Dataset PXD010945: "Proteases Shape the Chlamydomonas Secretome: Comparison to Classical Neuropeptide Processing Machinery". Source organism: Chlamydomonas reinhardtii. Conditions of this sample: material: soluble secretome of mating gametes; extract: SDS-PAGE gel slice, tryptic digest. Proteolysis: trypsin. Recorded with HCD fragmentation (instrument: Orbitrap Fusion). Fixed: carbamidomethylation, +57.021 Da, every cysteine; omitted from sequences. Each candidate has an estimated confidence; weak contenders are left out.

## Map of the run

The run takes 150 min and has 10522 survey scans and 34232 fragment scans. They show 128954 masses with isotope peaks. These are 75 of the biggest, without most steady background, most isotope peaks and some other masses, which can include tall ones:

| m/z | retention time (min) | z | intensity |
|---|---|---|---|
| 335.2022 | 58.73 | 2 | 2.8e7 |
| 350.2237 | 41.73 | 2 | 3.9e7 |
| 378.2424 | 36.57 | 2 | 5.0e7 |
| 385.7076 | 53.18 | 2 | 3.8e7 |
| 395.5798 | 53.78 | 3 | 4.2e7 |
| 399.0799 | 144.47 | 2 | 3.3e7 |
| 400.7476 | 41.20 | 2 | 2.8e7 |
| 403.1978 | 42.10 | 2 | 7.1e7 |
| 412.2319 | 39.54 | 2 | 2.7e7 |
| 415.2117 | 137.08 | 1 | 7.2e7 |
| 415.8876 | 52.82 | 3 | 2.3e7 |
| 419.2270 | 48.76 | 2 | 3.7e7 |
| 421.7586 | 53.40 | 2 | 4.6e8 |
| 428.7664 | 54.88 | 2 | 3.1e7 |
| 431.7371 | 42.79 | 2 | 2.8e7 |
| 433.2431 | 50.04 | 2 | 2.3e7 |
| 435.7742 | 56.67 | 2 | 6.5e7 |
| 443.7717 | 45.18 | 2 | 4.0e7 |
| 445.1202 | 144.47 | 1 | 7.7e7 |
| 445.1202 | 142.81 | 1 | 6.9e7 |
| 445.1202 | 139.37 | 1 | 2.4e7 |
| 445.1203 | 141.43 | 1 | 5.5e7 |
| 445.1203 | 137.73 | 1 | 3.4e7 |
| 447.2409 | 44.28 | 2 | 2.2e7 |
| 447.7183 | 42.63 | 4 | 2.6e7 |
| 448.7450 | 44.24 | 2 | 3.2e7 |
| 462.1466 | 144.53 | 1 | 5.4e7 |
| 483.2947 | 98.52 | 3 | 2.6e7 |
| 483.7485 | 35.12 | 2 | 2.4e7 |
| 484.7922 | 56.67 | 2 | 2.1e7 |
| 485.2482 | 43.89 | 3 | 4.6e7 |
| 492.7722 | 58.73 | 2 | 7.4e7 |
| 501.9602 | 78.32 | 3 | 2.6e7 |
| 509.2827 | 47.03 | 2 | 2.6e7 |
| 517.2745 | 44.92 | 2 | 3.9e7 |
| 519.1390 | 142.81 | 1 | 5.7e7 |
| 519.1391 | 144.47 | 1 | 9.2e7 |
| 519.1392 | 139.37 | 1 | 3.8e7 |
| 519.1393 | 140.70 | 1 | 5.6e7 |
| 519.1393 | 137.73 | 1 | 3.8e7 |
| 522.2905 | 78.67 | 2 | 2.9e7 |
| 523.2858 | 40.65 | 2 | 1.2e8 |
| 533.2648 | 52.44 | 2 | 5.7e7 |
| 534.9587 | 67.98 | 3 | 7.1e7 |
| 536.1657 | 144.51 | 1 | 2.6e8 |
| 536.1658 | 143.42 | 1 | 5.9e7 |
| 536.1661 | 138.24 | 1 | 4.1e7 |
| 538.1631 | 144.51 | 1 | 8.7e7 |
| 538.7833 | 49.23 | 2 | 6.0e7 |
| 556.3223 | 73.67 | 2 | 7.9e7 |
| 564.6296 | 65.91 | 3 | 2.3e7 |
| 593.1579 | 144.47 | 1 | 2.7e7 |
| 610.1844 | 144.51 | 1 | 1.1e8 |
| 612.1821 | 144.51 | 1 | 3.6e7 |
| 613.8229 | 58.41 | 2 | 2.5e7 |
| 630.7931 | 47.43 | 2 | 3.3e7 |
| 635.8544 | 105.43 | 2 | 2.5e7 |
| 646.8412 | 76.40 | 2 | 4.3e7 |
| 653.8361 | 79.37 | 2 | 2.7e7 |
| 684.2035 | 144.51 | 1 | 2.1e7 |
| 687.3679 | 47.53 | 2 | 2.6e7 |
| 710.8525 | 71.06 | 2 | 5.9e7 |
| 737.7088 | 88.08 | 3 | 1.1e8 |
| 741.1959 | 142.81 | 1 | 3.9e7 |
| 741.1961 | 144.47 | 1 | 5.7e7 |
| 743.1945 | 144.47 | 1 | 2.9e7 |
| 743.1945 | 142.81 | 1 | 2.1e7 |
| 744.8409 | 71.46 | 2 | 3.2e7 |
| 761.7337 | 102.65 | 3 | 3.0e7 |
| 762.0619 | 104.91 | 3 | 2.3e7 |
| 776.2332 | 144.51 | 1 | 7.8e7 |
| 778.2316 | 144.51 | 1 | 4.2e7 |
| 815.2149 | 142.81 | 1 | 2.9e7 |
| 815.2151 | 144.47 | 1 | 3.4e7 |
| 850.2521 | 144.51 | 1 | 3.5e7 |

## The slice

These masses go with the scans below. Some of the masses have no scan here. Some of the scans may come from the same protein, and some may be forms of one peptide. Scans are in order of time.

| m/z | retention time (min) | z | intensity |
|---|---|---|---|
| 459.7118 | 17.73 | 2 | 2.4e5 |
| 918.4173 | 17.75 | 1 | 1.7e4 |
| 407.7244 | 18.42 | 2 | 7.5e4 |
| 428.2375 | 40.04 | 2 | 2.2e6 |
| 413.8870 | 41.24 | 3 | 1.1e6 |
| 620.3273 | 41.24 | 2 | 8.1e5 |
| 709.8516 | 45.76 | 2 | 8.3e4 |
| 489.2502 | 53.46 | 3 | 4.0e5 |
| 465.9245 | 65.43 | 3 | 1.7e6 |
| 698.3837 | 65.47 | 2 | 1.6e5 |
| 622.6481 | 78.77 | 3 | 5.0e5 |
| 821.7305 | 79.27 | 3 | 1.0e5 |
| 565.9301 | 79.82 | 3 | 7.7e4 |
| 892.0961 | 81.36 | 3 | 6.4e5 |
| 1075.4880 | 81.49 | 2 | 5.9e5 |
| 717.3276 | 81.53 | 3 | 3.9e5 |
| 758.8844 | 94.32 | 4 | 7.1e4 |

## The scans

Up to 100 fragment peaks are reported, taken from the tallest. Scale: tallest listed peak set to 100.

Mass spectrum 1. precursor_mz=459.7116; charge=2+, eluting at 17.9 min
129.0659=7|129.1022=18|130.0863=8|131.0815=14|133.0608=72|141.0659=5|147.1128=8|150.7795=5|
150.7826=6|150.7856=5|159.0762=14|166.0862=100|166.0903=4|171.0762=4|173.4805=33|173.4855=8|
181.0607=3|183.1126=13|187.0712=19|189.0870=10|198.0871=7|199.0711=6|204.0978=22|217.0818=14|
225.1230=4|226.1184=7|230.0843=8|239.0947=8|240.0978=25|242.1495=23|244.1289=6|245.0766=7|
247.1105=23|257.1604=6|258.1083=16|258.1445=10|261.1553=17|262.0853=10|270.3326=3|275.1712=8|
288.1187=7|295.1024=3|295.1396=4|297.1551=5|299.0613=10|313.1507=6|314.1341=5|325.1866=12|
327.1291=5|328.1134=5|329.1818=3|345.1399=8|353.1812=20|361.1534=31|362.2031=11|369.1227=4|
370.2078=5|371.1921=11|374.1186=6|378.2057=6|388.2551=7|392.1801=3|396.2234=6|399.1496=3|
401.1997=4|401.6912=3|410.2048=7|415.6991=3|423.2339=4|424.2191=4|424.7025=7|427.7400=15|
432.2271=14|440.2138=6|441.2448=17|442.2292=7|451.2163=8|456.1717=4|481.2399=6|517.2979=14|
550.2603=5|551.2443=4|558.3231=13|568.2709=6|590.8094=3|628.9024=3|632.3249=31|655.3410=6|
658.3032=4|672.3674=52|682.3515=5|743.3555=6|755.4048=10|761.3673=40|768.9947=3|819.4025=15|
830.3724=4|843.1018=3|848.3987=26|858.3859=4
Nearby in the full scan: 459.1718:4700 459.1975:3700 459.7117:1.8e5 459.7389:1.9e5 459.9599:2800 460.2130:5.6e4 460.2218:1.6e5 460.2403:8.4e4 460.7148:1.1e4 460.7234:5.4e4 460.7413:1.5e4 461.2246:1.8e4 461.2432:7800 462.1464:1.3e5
Possible identities:
1. EQIQSEAN (prob. 0.95)
From: sulfate adenylyltransferase (CHLRE_03g203850v5, A0A2K3DZ59)
Interpreted peaks: 133.0608 = y1, 187.0712 = y2-17, 204.0978 = y2, 240.0978 = b2-18, 258.1083 = b2, 353.1812 = b3-18, 371.1921 = b3, 481.2399 = b4-18, 568.2709 = b5-18
Looks chimeric with: ASEDELQK, 2+, precursor 460.22. Ions: 147.1128 = y1, 159.0762 = b2, 275.1712 = y2, 288.1187 = b3, 388.2551 = y3, 517.2979 = y4, 632.3249 = y5, 761.3673 = y6, 848.3987 = y7

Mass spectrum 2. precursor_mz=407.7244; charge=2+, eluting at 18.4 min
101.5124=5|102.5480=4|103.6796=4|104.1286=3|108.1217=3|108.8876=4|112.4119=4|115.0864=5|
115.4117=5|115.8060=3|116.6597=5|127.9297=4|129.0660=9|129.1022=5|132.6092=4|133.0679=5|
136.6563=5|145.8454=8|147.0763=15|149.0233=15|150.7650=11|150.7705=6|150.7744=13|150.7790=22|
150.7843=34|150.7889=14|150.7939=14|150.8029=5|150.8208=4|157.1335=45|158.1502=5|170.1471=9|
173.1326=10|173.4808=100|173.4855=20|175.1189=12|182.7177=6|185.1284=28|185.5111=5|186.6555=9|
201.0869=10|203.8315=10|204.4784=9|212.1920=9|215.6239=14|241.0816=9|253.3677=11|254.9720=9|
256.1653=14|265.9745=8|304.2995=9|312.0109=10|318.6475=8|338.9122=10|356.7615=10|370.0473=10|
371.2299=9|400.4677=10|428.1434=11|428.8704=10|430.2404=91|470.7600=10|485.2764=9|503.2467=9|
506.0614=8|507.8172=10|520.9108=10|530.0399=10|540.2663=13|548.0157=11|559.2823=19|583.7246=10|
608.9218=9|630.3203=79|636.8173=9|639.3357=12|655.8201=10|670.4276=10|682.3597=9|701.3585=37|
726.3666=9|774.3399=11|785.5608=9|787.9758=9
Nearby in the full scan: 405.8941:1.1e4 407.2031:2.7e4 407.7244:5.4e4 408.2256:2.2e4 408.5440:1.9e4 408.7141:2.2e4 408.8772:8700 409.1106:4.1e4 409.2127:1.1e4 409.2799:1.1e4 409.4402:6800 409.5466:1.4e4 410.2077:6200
Possible identities:
1. LAAEPASR (prob. 0.99)
From: Uncharacterized protein (CHLRE_14g626500v5, A0A2K3CYC1)
Interpreted peaks: 157.1335 = a2, 175.1189 = y1, 185.1284 = b2, 215.6239 = y4^2, 256.1653 = b3, 430.2404 = y4, 559.2823 = y5, 630.3203 = y6, 701.3585 = y7

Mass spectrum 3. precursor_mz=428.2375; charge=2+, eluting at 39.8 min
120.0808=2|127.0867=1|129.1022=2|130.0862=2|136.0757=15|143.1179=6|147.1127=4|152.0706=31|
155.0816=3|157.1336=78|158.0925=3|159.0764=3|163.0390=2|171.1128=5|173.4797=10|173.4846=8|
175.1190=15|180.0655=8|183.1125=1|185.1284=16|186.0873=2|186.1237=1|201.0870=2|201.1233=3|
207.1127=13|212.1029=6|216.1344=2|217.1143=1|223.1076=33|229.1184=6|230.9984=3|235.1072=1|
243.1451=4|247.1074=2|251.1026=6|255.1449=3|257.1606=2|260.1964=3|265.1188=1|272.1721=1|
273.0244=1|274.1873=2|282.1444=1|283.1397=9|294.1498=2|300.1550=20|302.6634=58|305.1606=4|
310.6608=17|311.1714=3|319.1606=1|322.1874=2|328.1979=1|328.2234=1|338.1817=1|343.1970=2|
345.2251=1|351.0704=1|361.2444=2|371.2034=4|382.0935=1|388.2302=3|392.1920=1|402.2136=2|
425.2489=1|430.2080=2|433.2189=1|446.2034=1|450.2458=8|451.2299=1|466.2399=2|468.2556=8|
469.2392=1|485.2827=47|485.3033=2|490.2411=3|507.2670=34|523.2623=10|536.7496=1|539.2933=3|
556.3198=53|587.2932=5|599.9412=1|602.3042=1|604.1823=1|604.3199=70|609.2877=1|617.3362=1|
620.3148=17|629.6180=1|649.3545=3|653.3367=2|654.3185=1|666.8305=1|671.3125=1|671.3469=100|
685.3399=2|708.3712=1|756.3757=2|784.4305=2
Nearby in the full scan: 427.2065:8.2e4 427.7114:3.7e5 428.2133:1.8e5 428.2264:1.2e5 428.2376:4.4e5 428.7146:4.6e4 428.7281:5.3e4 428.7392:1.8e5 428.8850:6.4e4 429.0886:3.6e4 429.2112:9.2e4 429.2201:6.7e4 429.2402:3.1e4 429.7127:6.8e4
Possible identities:
1. ALDAPNVR (prob. 0.99)
From: sulfate adenylyltransferase (CHLRE_03g203850v5, A0A2K3DZ59)
Interpreted peaks: 157.1336 = a2, 158.0925 = y1-17, 175.1190 = y1, 185.1284 = b2, 201.1233 = internal-LD-28, 212.1029 = internal-PN, 229.1184 = internal-LD, 243.1451 = y4^2, 257.1606 = y2-17, 274.1873 = y2, 282.1444 = b3-18, 283.1397 = internal-APN, 300.1550 = b3, 311.1714 = internal-PNV, 371.2034 = y3-17, 388.2302 = y3, 468.2556 = y4-17, 485.2827 = y4, 539.2933 = y5-17, 556.3198 = y5, 653.3367 = y6-18, 654.3185 = y6-17, 671.3469 = y6, 784.4305 = y7

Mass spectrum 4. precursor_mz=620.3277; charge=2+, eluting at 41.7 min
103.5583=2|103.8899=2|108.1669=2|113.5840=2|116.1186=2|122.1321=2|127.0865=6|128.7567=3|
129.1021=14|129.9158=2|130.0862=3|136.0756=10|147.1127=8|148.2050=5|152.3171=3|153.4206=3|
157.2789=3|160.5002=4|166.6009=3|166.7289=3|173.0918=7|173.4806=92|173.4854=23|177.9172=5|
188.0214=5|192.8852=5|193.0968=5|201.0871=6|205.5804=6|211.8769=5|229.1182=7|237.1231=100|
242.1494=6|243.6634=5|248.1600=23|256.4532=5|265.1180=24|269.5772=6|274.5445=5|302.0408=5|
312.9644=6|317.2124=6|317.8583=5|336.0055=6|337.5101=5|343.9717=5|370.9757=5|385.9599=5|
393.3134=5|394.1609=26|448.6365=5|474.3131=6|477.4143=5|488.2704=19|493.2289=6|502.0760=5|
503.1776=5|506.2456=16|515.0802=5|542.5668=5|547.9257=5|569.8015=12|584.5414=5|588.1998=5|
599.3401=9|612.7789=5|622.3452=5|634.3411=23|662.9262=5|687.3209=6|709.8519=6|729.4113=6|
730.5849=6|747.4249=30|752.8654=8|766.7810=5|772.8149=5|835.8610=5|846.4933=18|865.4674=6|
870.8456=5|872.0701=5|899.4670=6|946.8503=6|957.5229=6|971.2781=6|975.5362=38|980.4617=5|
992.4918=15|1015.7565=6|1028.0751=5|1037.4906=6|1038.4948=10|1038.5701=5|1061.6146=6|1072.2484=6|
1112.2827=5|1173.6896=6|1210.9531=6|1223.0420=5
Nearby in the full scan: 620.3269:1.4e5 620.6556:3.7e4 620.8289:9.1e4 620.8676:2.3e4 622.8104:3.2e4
Possible identities:
1. TYEVLKEETK (prob. 0.99)
From: sulfate adenylyltransferase (CHLRE_03g203850v5, A0A2K3DZ59)
Interpreted peaks: 129.1021 = y1-18, 130.0862 = y1-17, 136.0756 = Y immonium, 147.1127 = y1, 229.1182 = internal-EV, 237.1231 = a2, 248.1600 = y2, 265.1180 = b2, 394.1609 = b3, 488.2704 = y8^2, 493.2289 = b4, 506.2456 = y4, 569.8015 = y9^2, 634.3411 = y5, 729.4113 = y6-18, 747.4249 = y6, 846.4933 = y7, 957.5229 = y8-18, 975.5362 = y8, 992.4918 = b8

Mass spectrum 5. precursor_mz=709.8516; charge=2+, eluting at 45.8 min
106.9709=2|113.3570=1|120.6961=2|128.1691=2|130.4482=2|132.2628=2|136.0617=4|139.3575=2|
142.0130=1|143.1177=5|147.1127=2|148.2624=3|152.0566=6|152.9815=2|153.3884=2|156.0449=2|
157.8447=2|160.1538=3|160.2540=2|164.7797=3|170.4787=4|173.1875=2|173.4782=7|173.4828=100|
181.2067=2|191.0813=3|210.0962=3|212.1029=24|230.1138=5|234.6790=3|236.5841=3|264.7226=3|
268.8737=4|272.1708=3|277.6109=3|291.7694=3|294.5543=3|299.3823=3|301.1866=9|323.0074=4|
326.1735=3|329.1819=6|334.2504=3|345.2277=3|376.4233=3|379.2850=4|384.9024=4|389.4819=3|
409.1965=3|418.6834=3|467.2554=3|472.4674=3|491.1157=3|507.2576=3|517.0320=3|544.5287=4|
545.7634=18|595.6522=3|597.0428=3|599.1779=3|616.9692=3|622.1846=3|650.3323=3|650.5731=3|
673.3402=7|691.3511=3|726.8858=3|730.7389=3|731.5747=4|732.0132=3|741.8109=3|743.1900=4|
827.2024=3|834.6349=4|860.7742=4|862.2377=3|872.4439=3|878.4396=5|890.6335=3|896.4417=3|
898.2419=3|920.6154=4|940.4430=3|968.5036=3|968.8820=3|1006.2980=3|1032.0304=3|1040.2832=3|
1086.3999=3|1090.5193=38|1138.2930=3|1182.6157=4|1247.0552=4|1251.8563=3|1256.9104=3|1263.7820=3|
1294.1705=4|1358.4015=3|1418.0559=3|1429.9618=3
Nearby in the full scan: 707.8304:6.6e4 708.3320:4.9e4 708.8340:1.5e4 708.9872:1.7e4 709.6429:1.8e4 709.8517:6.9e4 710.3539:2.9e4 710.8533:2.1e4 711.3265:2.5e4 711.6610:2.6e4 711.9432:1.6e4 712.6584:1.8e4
Possible identities:
1. ASAVPDGSQVTCVK (prob. 0.90)
From: Uncharacterized protein (CHLRE_14g626500v5, A0A2K3CYC1)
Interpreted peaks: 147.1127 = y1, 212.1029 = b3-18, 230.1138 = b3, 301.1866 = a4, 329.1819 = b4, 507.2576 = y4, 545.7634 = y10^2, 878.4396 = y8, 1090.5193 = y10

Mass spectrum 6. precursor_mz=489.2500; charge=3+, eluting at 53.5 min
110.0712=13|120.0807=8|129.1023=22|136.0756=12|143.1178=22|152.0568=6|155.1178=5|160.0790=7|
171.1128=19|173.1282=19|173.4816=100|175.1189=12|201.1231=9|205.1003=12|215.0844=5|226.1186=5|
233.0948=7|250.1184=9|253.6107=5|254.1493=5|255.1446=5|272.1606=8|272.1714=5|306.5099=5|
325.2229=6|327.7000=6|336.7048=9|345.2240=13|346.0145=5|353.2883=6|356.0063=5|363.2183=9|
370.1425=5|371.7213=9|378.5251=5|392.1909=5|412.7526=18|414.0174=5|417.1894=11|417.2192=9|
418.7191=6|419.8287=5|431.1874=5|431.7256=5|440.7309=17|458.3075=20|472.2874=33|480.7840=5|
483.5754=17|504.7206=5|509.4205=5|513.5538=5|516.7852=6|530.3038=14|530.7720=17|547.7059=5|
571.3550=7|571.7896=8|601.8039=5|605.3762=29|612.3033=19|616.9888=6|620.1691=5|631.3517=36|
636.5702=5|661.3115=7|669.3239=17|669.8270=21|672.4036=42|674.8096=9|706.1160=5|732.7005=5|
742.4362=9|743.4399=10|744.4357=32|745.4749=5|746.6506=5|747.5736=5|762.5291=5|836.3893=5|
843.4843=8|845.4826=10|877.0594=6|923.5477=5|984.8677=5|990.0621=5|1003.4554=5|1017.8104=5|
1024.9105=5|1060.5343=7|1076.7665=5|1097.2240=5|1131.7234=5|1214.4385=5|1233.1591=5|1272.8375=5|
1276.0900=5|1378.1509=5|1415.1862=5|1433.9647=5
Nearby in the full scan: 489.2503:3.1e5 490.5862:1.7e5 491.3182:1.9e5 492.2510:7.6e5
Possible identities:
1. KNYGCTHFIIGR (prob. 0.99)
From: sulfate adenylyltransferase (CHLRE_03g203850v5, A0A2K3DZ59)
Interpreted peaks: 110.0712 = H immonium, 120.0807 = F immonium, 136.0756 = Y immonium, 175.1189 = y1, 226.1186 = b2-17, 345.2240 = y3, 371.7213 = y6^2, 431.1874 = b7^2, 458.3075 = y4, 483.5754 = prec-17^3, 504.7206 = b8^2, 530.7720 = y9^2, 605.3762 = y5, 612.3033 = y10^2, 669.3239 = y11^2, 669.8270 = y11^2 13C, 742.4362 = y6, 843.4843 = y7, 1060.5343 = y9

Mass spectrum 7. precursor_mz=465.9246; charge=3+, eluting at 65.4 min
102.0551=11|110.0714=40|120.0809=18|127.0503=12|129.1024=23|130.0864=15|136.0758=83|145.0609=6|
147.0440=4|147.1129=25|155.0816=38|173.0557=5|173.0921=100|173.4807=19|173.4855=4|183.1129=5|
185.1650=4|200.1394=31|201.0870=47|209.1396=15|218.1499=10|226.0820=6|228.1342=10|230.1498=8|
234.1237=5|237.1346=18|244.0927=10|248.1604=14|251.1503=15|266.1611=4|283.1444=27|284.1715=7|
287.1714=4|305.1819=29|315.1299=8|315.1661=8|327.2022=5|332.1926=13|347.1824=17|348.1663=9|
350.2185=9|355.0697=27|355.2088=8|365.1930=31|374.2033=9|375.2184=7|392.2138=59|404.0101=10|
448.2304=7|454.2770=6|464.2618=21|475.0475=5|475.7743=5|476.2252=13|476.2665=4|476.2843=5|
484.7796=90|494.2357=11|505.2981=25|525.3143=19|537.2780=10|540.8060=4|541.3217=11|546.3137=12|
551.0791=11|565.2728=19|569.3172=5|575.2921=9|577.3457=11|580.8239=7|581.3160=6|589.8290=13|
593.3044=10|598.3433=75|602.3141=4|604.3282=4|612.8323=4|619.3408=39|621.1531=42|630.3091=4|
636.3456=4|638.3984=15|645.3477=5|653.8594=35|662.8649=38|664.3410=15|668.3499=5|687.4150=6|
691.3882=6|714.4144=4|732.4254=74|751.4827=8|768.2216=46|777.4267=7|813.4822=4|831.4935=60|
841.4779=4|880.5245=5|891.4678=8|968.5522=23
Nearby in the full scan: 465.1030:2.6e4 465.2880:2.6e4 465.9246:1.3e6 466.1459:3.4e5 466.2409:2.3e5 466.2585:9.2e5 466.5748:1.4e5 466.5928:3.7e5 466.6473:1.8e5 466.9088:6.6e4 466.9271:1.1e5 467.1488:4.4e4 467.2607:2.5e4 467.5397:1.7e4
Possible identities:
1. AENLHVLNLSGTK (prob. 0.99)
From: sulfate adenylyltransferase (CHLRE_03g203850v5, A0A2K3DZ59)
Interpreted peaks: 102.0551 = E immonium, 110.0714 = H immonium, 127.0503 = internal-SG-18, 129.1024 = y1-18, 130.0864 = y1-17, 145.0609 = internal-SG, 147.1129 = y1, 173.0921 = a2, 200.1394 = internal-NL-28, 201.0870 = b2, 209.1396 = internal-HV-28, 226.0820 = internal-EN-18, 228.1342 = internal-NL, 230.1498 = y2-18, 237.1346 = internal-HV, 244.0927 = internal-EN, 248.1604 = y2, 251.1503 = internal-LH, 287.1714 = y3-18, 305.1819 = y3, 315.1299 = b3, 315.1661 = internal-NLS, 327.2022 = internal-VLN, 350.2185 = internal-LHV, 365.1930 = internal-NLH, 374.2033 = y4-18, 392.2138 = y4, 464.2618 = internal-NLHV, 475.7743 = y9-18^2, 476.2665 = y9-17^2, 484.7796 = y9^2, 494.2357 = internal-ENLH, 505.2981 = y5, 537.2780 = a5, 541.3217 = y10^2, 565.2728 = b5, 589.8290 = y11-17^2, 598.3433 = y11^2, 602.3141 = y6-17, 619.3408 = y6, 636.3456 = a6, 653.8594 = y12-18^2, 662.8649 = y12^2, 664.3410 = b6, 714.4144 = y7-18, 732.4254 = y7, 777.4267 = b7, 813.4822 = y8-18, 831.4935 = y8, 891.4678 = b8, 968.5522 = y9

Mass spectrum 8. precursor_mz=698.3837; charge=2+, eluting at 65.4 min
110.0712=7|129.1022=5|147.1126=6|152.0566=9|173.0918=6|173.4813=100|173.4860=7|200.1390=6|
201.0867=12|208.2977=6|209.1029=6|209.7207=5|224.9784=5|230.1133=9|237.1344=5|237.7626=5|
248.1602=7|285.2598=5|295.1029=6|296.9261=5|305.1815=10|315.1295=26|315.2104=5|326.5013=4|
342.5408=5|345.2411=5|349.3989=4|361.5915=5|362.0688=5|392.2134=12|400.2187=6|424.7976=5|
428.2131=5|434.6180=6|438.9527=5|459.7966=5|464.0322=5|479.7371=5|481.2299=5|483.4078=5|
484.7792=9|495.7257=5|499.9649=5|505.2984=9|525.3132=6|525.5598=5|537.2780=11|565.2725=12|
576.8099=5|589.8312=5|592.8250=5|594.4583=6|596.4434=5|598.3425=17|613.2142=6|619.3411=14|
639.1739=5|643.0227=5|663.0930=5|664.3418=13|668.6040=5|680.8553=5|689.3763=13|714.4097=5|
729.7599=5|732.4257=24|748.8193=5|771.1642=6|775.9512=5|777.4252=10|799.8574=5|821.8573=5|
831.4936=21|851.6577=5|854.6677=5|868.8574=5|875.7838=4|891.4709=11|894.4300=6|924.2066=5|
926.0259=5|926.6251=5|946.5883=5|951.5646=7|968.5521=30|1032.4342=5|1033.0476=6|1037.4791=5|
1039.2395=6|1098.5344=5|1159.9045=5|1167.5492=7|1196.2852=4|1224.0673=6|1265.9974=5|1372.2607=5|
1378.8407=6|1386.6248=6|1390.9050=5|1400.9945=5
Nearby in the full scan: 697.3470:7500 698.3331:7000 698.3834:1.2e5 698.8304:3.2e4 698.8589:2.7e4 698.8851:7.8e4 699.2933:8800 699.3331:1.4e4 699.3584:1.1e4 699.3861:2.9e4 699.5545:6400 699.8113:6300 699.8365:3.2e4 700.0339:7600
Same neutral mass as scan 7, at another charge and at about the same time. Recurring here: that scan's y4, y5, y6, y7, y8, y9, y9^2 and y11^2.
Possible identities:
1. AENLHVLNLSGTK (prob. 0.99)
From: sulfate adenylyltransferase (CHLRE_03g203850v5, A0A2K3DZ59)
Interpreted peaks: 110.0712 = H immonium, 129.1022 = y1-18, 147.1126 = y1, 173.0918 = a2, 201.0867 = b2, 248.1602 = y2, 305.1815 = y3, 315.1295 = b3, 392.2134 = y4, 400.2187 = a4, 428.2131 = b4, 484.7792 = y9^2, 505.2984 = y5, 537.2780 = a5, 565.2725 = b5, 589.8312 = y11-17^2, 598.3425 = y11^2, 619.3411 = y6, 664.3418 = b6, 689.3763 = prec-18^2, 714.4097 = y7-18, 732.4257 = y7, 777.4252 = b7, 831.4936 = y8, 891.4709 = b8, 968.5521 = y9

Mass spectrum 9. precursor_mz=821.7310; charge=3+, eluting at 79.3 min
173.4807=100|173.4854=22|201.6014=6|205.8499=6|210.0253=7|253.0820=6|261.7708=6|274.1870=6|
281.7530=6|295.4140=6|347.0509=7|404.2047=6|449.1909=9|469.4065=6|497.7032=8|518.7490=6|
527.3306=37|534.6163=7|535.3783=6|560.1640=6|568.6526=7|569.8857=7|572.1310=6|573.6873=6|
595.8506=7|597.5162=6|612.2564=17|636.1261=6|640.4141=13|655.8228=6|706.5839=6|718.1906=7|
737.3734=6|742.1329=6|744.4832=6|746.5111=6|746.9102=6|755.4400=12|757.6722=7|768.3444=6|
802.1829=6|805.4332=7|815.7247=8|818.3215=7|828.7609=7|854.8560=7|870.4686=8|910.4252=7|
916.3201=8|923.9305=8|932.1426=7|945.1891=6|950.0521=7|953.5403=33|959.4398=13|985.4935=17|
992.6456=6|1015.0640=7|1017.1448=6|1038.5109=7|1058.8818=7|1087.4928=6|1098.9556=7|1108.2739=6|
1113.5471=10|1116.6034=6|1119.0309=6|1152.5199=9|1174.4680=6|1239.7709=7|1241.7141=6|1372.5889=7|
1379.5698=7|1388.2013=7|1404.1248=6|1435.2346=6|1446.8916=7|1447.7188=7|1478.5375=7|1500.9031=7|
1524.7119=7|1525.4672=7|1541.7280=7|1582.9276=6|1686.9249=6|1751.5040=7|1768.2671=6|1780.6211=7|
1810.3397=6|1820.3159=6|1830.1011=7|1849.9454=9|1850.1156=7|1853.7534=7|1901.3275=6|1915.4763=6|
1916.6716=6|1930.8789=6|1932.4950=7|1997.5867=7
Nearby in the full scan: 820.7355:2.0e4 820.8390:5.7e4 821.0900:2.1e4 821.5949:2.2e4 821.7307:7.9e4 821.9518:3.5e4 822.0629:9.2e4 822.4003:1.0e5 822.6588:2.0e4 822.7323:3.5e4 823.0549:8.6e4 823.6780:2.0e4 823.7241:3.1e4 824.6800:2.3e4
Possible identities:
1. GAVCLVHPTCGPTQDDDIPGVVR (prob. 0.90)
From: sulfate adenylyltransferase (CHLRE_03g203850v5, A0A2K3DZ59)
Interpreted peaks: 274.1870 = y2, 527.3306 = y5, 640.4141 = y6, 737.3734 = b7, 755.4400 = y7, 815.7247 = prec-18^3, 870.4686 = y8, 923.9305 = y17-17^2, 985.4935 = y9, 1038.5109 = y19^2, 1113.5471 = y10, 1152.5199 = b11

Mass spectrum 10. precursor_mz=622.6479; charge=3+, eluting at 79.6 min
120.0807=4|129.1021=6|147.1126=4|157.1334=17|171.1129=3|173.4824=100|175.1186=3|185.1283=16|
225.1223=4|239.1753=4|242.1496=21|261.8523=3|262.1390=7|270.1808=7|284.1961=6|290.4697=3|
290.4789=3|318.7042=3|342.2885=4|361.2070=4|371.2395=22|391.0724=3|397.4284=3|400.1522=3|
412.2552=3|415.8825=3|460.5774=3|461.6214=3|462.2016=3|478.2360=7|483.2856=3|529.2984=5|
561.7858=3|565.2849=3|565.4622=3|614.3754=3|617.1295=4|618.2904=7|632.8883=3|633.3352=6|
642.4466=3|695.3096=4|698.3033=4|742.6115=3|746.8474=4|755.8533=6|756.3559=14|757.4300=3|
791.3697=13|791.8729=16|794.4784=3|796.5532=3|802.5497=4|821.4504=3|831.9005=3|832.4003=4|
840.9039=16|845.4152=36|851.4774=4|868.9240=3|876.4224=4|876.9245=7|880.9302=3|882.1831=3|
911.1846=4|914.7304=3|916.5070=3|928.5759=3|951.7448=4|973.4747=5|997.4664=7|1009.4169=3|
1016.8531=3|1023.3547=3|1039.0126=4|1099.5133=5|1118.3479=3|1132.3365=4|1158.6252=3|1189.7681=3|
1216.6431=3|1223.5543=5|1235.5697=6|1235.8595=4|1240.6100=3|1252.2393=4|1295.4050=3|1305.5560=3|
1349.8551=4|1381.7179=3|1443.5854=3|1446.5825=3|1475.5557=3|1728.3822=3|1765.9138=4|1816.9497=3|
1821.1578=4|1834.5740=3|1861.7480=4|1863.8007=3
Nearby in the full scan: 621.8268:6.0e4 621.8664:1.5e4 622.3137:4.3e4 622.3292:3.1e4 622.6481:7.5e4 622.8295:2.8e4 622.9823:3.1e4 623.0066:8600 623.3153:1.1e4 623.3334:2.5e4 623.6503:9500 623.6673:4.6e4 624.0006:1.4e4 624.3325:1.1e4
Possible identities: unknown
A peptide near this m/z would explain some peaks: LAVAGAFHTSYMSPAVDK, 3+, precursor 622.31. Ions: 147.1126 = y1, 185.1283 = b2, 262.1390 = y2, 284.1961 = b3, 361.2070 = y3, 412.2552 = b5, 529.2984 = y5, 997.4664 = y9, 1235.5697 = y11

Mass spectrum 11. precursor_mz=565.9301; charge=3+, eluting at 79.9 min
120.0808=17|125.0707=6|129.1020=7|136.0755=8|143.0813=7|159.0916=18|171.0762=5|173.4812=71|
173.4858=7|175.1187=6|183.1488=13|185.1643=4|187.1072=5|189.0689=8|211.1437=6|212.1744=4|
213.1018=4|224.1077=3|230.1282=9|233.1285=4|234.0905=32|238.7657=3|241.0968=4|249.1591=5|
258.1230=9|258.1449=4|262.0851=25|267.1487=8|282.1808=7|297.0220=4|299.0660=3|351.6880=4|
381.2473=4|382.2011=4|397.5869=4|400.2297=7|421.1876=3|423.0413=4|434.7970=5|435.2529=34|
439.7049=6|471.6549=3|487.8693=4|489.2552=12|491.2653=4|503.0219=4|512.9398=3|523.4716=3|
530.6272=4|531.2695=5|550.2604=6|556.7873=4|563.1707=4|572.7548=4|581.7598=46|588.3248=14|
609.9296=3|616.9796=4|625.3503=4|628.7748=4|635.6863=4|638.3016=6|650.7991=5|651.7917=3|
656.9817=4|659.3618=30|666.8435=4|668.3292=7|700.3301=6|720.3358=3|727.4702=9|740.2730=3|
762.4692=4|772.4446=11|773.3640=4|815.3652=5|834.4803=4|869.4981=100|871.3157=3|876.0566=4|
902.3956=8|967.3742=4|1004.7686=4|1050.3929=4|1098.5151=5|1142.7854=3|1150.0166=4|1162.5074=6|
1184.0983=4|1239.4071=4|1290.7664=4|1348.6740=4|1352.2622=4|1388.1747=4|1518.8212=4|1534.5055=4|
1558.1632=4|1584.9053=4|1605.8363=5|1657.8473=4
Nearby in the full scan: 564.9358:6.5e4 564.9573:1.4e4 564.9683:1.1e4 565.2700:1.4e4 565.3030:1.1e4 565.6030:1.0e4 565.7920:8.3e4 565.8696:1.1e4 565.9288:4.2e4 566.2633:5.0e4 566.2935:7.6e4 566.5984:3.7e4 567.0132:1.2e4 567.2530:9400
Possible identities:
1. WAYLPYSM(ox)HMAGPR (prob. 0.99)
From: sulfate adenylyltransferase (CHLRE_03g203850v5, A0A2K3DZ59)
Interpreted peaks: 136.0755 = Y immonium, 159.0916 = W immonium, 175.1187 = y1, 230.1282 = a2, 258.1230 = b2, 400.2297 = y4, 421.1876 = b3, 531.2695 = y5, 572.7548 = y10-18^2, 581.7598 = y10^2, 638.3016 = y11^2, 668.3292 = y6, 815.3652 = y7, 902.3956 = y8, 1098.5151 = y10-64, 1162.5074 = y10

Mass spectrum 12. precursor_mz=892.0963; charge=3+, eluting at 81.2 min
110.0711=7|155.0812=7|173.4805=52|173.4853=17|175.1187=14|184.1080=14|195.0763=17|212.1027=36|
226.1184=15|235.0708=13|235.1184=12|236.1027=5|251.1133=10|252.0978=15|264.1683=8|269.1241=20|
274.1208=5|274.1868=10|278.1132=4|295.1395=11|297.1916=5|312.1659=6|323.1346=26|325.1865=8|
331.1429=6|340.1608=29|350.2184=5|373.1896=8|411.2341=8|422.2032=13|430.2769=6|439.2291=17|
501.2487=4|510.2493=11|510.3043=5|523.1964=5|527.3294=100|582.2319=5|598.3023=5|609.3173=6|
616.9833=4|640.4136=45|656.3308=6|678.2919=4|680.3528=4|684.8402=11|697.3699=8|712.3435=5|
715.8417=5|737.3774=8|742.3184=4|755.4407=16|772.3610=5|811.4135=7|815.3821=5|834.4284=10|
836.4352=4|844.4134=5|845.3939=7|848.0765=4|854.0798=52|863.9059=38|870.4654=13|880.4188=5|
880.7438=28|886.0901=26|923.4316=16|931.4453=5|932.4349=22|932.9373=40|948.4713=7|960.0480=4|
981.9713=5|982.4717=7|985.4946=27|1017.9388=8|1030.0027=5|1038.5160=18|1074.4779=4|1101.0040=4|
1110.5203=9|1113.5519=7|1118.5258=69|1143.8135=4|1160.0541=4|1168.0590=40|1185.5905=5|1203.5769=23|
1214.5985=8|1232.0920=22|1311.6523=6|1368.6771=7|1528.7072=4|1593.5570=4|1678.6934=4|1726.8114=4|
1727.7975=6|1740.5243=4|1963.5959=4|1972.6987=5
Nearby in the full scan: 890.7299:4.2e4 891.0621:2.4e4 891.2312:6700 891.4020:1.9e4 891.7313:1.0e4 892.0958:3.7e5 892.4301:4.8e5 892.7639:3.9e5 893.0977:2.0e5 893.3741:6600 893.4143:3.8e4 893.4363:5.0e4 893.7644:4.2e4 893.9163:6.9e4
Compared with scan 9, this peptide measures about 211.10 Da heavier. Shared peaks include that scan's y2, y5, y6, y7, y8, y9, y10 and y19^2. Shifted by that mass: that scan's b7 to 948.4713 (b9 here).
Possible identities:
1. NPGAVCLVHPTCGPTQDDDIPGVVR (prob. 0.99)
From: sulfate adenylyltransferase (CHLRE_03g203850v5, A0A2K3DZ59)
Interpreted peaks: 110.0711 = H immonium, 155.0812 = internal-PG, 175.1187 = y1, 184.1080 = a2, 195.0763 = b2-17, 212.1027 = b2, 226.1184 = internal-PGA, 235.1184 = internal-HP, 251.1133 = b3-18, 252.0978 = b3-17, 264.1683 = y5^2, 269.1241 = b3, 274.1208 = internal-CL, 274.1868 = y2, 312.1659 = a4, 323.1346 = b4-17, 325.1865 = internal-PGAV, 331.1429 = internal-AVC, 340.1608 = b4, 350.2184 = internal-LVH, 373.1896 = internal-VCL, 411.2341 = a5, 422.2032 = b5-17, 430.2769 = y4, 439.2291 = b5, 510.2493 = internal-CLVH, 510.3043 = y5-17, 527.3294 = y5, 582.2319 = b6-17, 598.3023 = internal-PGAVCL, 640.4136 = y6, 656.3308 = y12^2, 684.8402 = y13^2, 712.3435 = b7, 755.4407 = y7, 772.3610 = b15-18^2, 811.4135 = b8, 815.3821 = y15^2, 845.3939 = b16^2, 854.0798 = y24^3, 863.9059 = y16^2, 870.4654 = y8, 886.0901 = prec-18^3, 923.4316 = y17-18^2, 931.4453 = b9-17, 932.4349 = y17^2, 932.9373 = y17^2 13C, 948.4713 = b9, 981.9713 = y18^2, 982.4717 = y18^2 13C, 985.4946 = y9, 1017.9388 = b19^2, 1030.0027 = y19-17^2, 1038.5160 = y19^2, 1074.4779 = b20^2, 1113.5519 = y10, 1118.5258 = y20^2, 1168.0590 = y21^2, 1203.5769 = y22^2, 1214.5985 = y11, 1232.0920 = y23^2, 1311.6523 = y12, 1368.6771 = y13, 1528.7072 = y14, 1726.8114 = y16

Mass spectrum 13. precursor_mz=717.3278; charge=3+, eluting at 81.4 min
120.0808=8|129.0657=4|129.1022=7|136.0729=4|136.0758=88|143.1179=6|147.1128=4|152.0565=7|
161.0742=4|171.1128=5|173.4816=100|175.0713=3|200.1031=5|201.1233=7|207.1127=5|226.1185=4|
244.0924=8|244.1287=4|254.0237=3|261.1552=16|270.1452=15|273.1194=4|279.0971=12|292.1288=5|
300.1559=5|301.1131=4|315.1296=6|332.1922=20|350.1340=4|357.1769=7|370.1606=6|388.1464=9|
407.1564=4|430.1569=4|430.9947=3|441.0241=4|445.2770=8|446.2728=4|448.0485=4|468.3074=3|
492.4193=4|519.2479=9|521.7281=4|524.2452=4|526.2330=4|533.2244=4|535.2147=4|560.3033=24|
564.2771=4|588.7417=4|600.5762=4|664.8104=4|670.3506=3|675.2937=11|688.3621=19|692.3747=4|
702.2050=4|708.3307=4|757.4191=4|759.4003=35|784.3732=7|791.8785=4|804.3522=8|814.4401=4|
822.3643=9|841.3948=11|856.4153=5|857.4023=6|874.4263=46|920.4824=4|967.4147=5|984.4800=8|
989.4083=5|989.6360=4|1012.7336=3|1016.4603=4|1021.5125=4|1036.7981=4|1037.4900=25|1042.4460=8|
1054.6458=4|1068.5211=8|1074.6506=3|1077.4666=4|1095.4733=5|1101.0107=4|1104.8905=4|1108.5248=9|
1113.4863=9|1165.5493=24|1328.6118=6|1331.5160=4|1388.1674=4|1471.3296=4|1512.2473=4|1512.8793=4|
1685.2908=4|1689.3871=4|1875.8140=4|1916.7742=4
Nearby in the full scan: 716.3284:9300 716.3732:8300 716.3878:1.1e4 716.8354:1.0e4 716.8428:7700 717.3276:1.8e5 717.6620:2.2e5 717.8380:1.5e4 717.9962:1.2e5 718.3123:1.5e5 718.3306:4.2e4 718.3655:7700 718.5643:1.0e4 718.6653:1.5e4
Possible identities:
1. SSISGQDFYGAYDAQDLANK (prob. 0.99)
From: sulfate adenylyltransferase (CHLRE_03g203850v5, A0A2K3DZ59)
Interpreted peaks: 120.0808 = F immonium, 129.0657 = internal-GA, 129.1022 = y1-18, 136.0758 = Y immonium, 147.1128 = y1, 175.0713 = b2, 200.1031 = internal-AQ, 201.1233 = internal-SI, 244.0924 = internal-QD, 244.1287 = y2-17, 261.1552 = y2, 270.1452 = b3-18, 273.1194 = internal-SGQ, 279.0971 = internal-YD, 292.1288 = internal-YGA, 300.1559 = internal-DLA, 301.1131 = internal-GQD, 315.1296 = internal-DAQ, 332.1922 = y3, 350.1340 = internal-AYD, 357.1769 = b4-18, 388.1464 = internal-SGQD, 407.1564 = internal-GAYD, 430.1569 = internal-DAQD, 445.2770 = y4, 519.2479 = y9^2, 560.3033 = y5, 664.8104 = y12^2, 670.3506 = y6-18, 675.2937 = b7, 688.3621 = y6, 759.4003 = y7, 804.3522 = b8-18, 822.3643 = b8, 856.4153 = y8-18, 857.4023 = y8-17, 874.4263 = y8, 967.4147 = b9-18, 1037.4900 = y9, 1042.4460 = b10, 1095.4733 = b11-18, 1108.5248 = y10, 1113.4863 = b11, 1165.5493 = y11, 1328.6118 = y12

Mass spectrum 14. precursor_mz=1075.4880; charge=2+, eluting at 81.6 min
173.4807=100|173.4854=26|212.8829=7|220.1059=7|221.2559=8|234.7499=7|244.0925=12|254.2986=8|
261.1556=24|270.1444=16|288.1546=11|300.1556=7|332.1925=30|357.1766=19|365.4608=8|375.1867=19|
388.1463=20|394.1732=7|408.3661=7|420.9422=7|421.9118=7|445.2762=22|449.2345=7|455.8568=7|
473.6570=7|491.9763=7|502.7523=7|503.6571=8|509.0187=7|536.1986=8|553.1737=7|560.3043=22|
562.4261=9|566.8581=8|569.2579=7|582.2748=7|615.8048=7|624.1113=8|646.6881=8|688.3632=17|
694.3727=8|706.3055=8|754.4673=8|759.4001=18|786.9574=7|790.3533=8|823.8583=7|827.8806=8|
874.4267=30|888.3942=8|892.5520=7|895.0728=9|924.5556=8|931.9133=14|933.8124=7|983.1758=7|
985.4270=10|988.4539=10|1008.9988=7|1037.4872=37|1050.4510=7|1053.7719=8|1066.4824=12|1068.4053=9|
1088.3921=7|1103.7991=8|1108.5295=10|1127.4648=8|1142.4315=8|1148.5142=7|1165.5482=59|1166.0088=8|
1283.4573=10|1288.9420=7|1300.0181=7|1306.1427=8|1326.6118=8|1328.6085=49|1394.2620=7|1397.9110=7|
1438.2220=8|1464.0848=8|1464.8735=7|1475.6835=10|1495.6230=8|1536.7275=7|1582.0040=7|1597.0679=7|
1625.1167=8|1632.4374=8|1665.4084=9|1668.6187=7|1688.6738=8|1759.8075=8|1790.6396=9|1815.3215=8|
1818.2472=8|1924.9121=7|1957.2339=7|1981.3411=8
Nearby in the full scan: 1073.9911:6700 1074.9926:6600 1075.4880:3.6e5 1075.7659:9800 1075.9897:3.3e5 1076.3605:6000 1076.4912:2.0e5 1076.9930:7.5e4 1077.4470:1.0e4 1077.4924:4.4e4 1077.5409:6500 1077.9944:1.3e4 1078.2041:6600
The same neutral mass as scan 13, in a different charge state and at about the same time. The peaks in common include that scan's y5, y6, y7, y8, y9, y10, y11 and y12.
Possible identities:
1. SSISGQDFYGAYDAQDLANK (prob. 0.99)
From: sulfate adenylyltransferase (CHLRE_03g203850v5, A0A2K3DZ59)
Interpreted peaks: 261.1556 = y2, 270.1444 = b3-18, 288.1546 = b3, 300.1556 = internal-DLA, 332.1925 = y3, 357.1766 = b4-18, 375.1867 = b4, 388.1463 = internal-SGQD, 445.2762 = y4, 560.3043 = y5, 688.3632 = y6, 759.4001 = y7, 874.4267 = y8, 888.3942 = y16^2, 931.9133 = y17^2, 985.4270 = b9, 988.4539 = y18^2, 1037.4872 = y9, 1066.4824 = prec-18^2, 1108.5295 = y10, 1148.5142 = y11-17, 1165.5482 = y11, 1328.6085 = y12, 1475.6835 = y13, 1688.6738 = b16-17

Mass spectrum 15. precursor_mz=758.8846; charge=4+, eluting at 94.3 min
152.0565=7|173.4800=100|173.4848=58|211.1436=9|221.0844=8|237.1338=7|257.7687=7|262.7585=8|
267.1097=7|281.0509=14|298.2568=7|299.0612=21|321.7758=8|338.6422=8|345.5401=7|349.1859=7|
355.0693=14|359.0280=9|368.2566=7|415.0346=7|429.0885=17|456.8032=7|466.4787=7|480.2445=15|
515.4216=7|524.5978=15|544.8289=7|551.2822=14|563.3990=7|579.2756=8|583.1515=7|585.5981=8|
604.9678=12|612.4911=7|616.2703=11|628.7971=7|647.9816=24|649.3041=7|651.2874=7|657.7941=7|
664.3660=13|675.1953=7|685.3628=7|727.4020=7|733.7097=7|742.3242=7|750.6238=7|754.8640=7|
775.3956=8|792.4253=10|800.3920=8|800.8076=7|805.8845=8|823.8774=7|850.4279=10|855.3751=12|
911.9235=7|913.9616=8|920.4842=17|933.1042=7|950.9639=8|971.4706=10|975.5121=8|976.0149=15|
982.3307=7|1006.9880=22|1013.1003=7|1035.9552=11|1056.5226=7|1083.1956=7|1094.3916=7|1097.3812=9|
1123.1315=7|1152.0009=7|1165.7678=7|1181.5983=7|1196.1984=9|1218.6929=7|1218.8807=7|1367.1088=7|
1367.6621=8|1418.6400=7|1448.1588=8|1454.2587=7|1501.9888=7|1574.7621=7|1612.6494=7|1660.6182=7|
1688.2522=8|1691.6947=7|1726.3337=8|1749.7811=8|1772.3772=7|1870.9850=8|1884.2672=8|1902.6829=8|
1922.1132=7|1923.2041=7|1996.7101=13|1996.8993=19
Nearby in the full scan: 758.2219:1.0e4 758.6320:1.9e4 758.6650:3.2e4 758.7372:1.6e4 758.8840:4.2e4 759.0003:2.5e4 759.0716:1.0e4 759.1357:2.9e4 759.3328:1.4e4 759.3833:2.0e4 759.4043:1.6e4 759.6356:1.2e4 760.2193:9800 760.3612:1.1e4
Possible identities:
1. HVTQHLDEEKPEGVVNEAVQQIAFADK at M+1 (prob. 0.90)
From: CobW C-terminal domain-containing protein (CHLRE_05g234652v5, A0A2K3DSM1)
Interpreted peaks: 237.1338 = b2, 480.2445 = y4, 551.2822 = y5, 604.9678 = b16^3, 647.9816 = b17^3, 664.3660 = y6, 775.3956 = y7-17, 792.4253 = y7, 800.3920 = b14^2, 920.4842 = y8, 971.4706 = b17^2, 1006.9880 = b18^2, 1056.5226 = b19^2

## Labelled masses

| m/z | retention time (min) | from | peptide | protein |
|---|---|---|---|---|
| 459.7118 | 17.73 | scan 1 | EQIQSEAN | sulfate adenylyltransferase (A0A2K3DZ59) |
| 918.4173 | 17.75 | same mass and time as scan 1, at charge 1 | EQIQSEAN | sulfate adenylyltransferase (A0A2K3DZ59) |
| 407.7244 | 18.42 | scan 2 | LAAEPASR | Uncharacterized protein (A0A2K3CYC1) |
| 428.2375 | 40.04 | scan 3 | ALDAPNVR | sulfate adenylyltransferase (A0A2K3DZ59) |
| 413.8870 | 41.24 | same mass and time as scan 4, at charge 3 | TYEVLKEETK | sulfate adenylyltransferase (A0A2K3DZ59) |
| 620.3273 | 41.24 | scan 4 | TYEVLKEETK | sulfate adenylyltransferase (A0A2K3DZ59) |
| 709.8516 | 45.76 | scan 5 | ASAVPDGSQVTCVK | Uncharacterized protein (A0A2K3CYC1) |
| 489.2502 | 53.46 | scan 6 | KNYGCTHFIIGR | sulfate adenylyltransferase (A0A2K3DZ59) |
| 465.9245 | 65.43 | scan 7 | AENLHVLNLSGTK | sulfate adenylyltransferase (A0A2K3DZ59) |
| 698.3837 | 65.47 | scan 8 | AENLHVLNLSGTK | sulfate adenylyltransferase (A0A2K3DZ59) |
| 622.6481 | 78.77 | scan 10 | unassigned | - |
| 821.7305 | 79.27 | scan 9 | GAVCLVHPTCGPTQDDDIPGVVR | sulfate adenylyltransferase (A0A2K3DZ59) |
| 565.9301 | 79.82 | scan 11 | WAYLPYSM(ox)HMAGPR | sulfate adenylyltransferase (A0A2K3DZ59) |
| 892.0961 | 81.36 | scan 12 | NPGAVCLVHPTCGPTQDDDIPGVVR | sulfate adenylyltransferase (A0A2K3DZ59) |
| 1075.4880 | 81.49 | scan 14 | SSISGQDFYGAYDAQDLANK | sulfate adenylyltransferase (A0A2K3DZ59) |
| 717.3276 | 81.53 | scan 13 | SSISGQDFYGAYDAQDLANK | sulfate adenylyltransferase (A0A2K3DZ59) |
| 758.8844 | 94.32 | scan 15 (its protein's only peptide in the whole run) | HVTQHLDEEKPEGVVNEAVQQIAFADK at M+1 | CobW C-terminal domain-containing protein (A0A2K3DSM1) (rests on one peptide) |

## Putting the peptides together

- Scans 1, 3, 4, 6, 7, 8, 9, 11, 12, 13 and 14: 9 peptides of sulfate adenylyltransferase (CHLRE_03g203850v5, A0A2K3DZ59). These scans cover residues 276-308, 311-320, 326-339, 349-360, 367-386, 417-429 and 455-462 of its 462 residues.
- Scans 2 and 5: 2 peptides of Uncharacterized protein (CHLRE_14g626500v5, A0A2K3CYC1). These scans cover residues 350-357 and 552-565 of its 634 residues.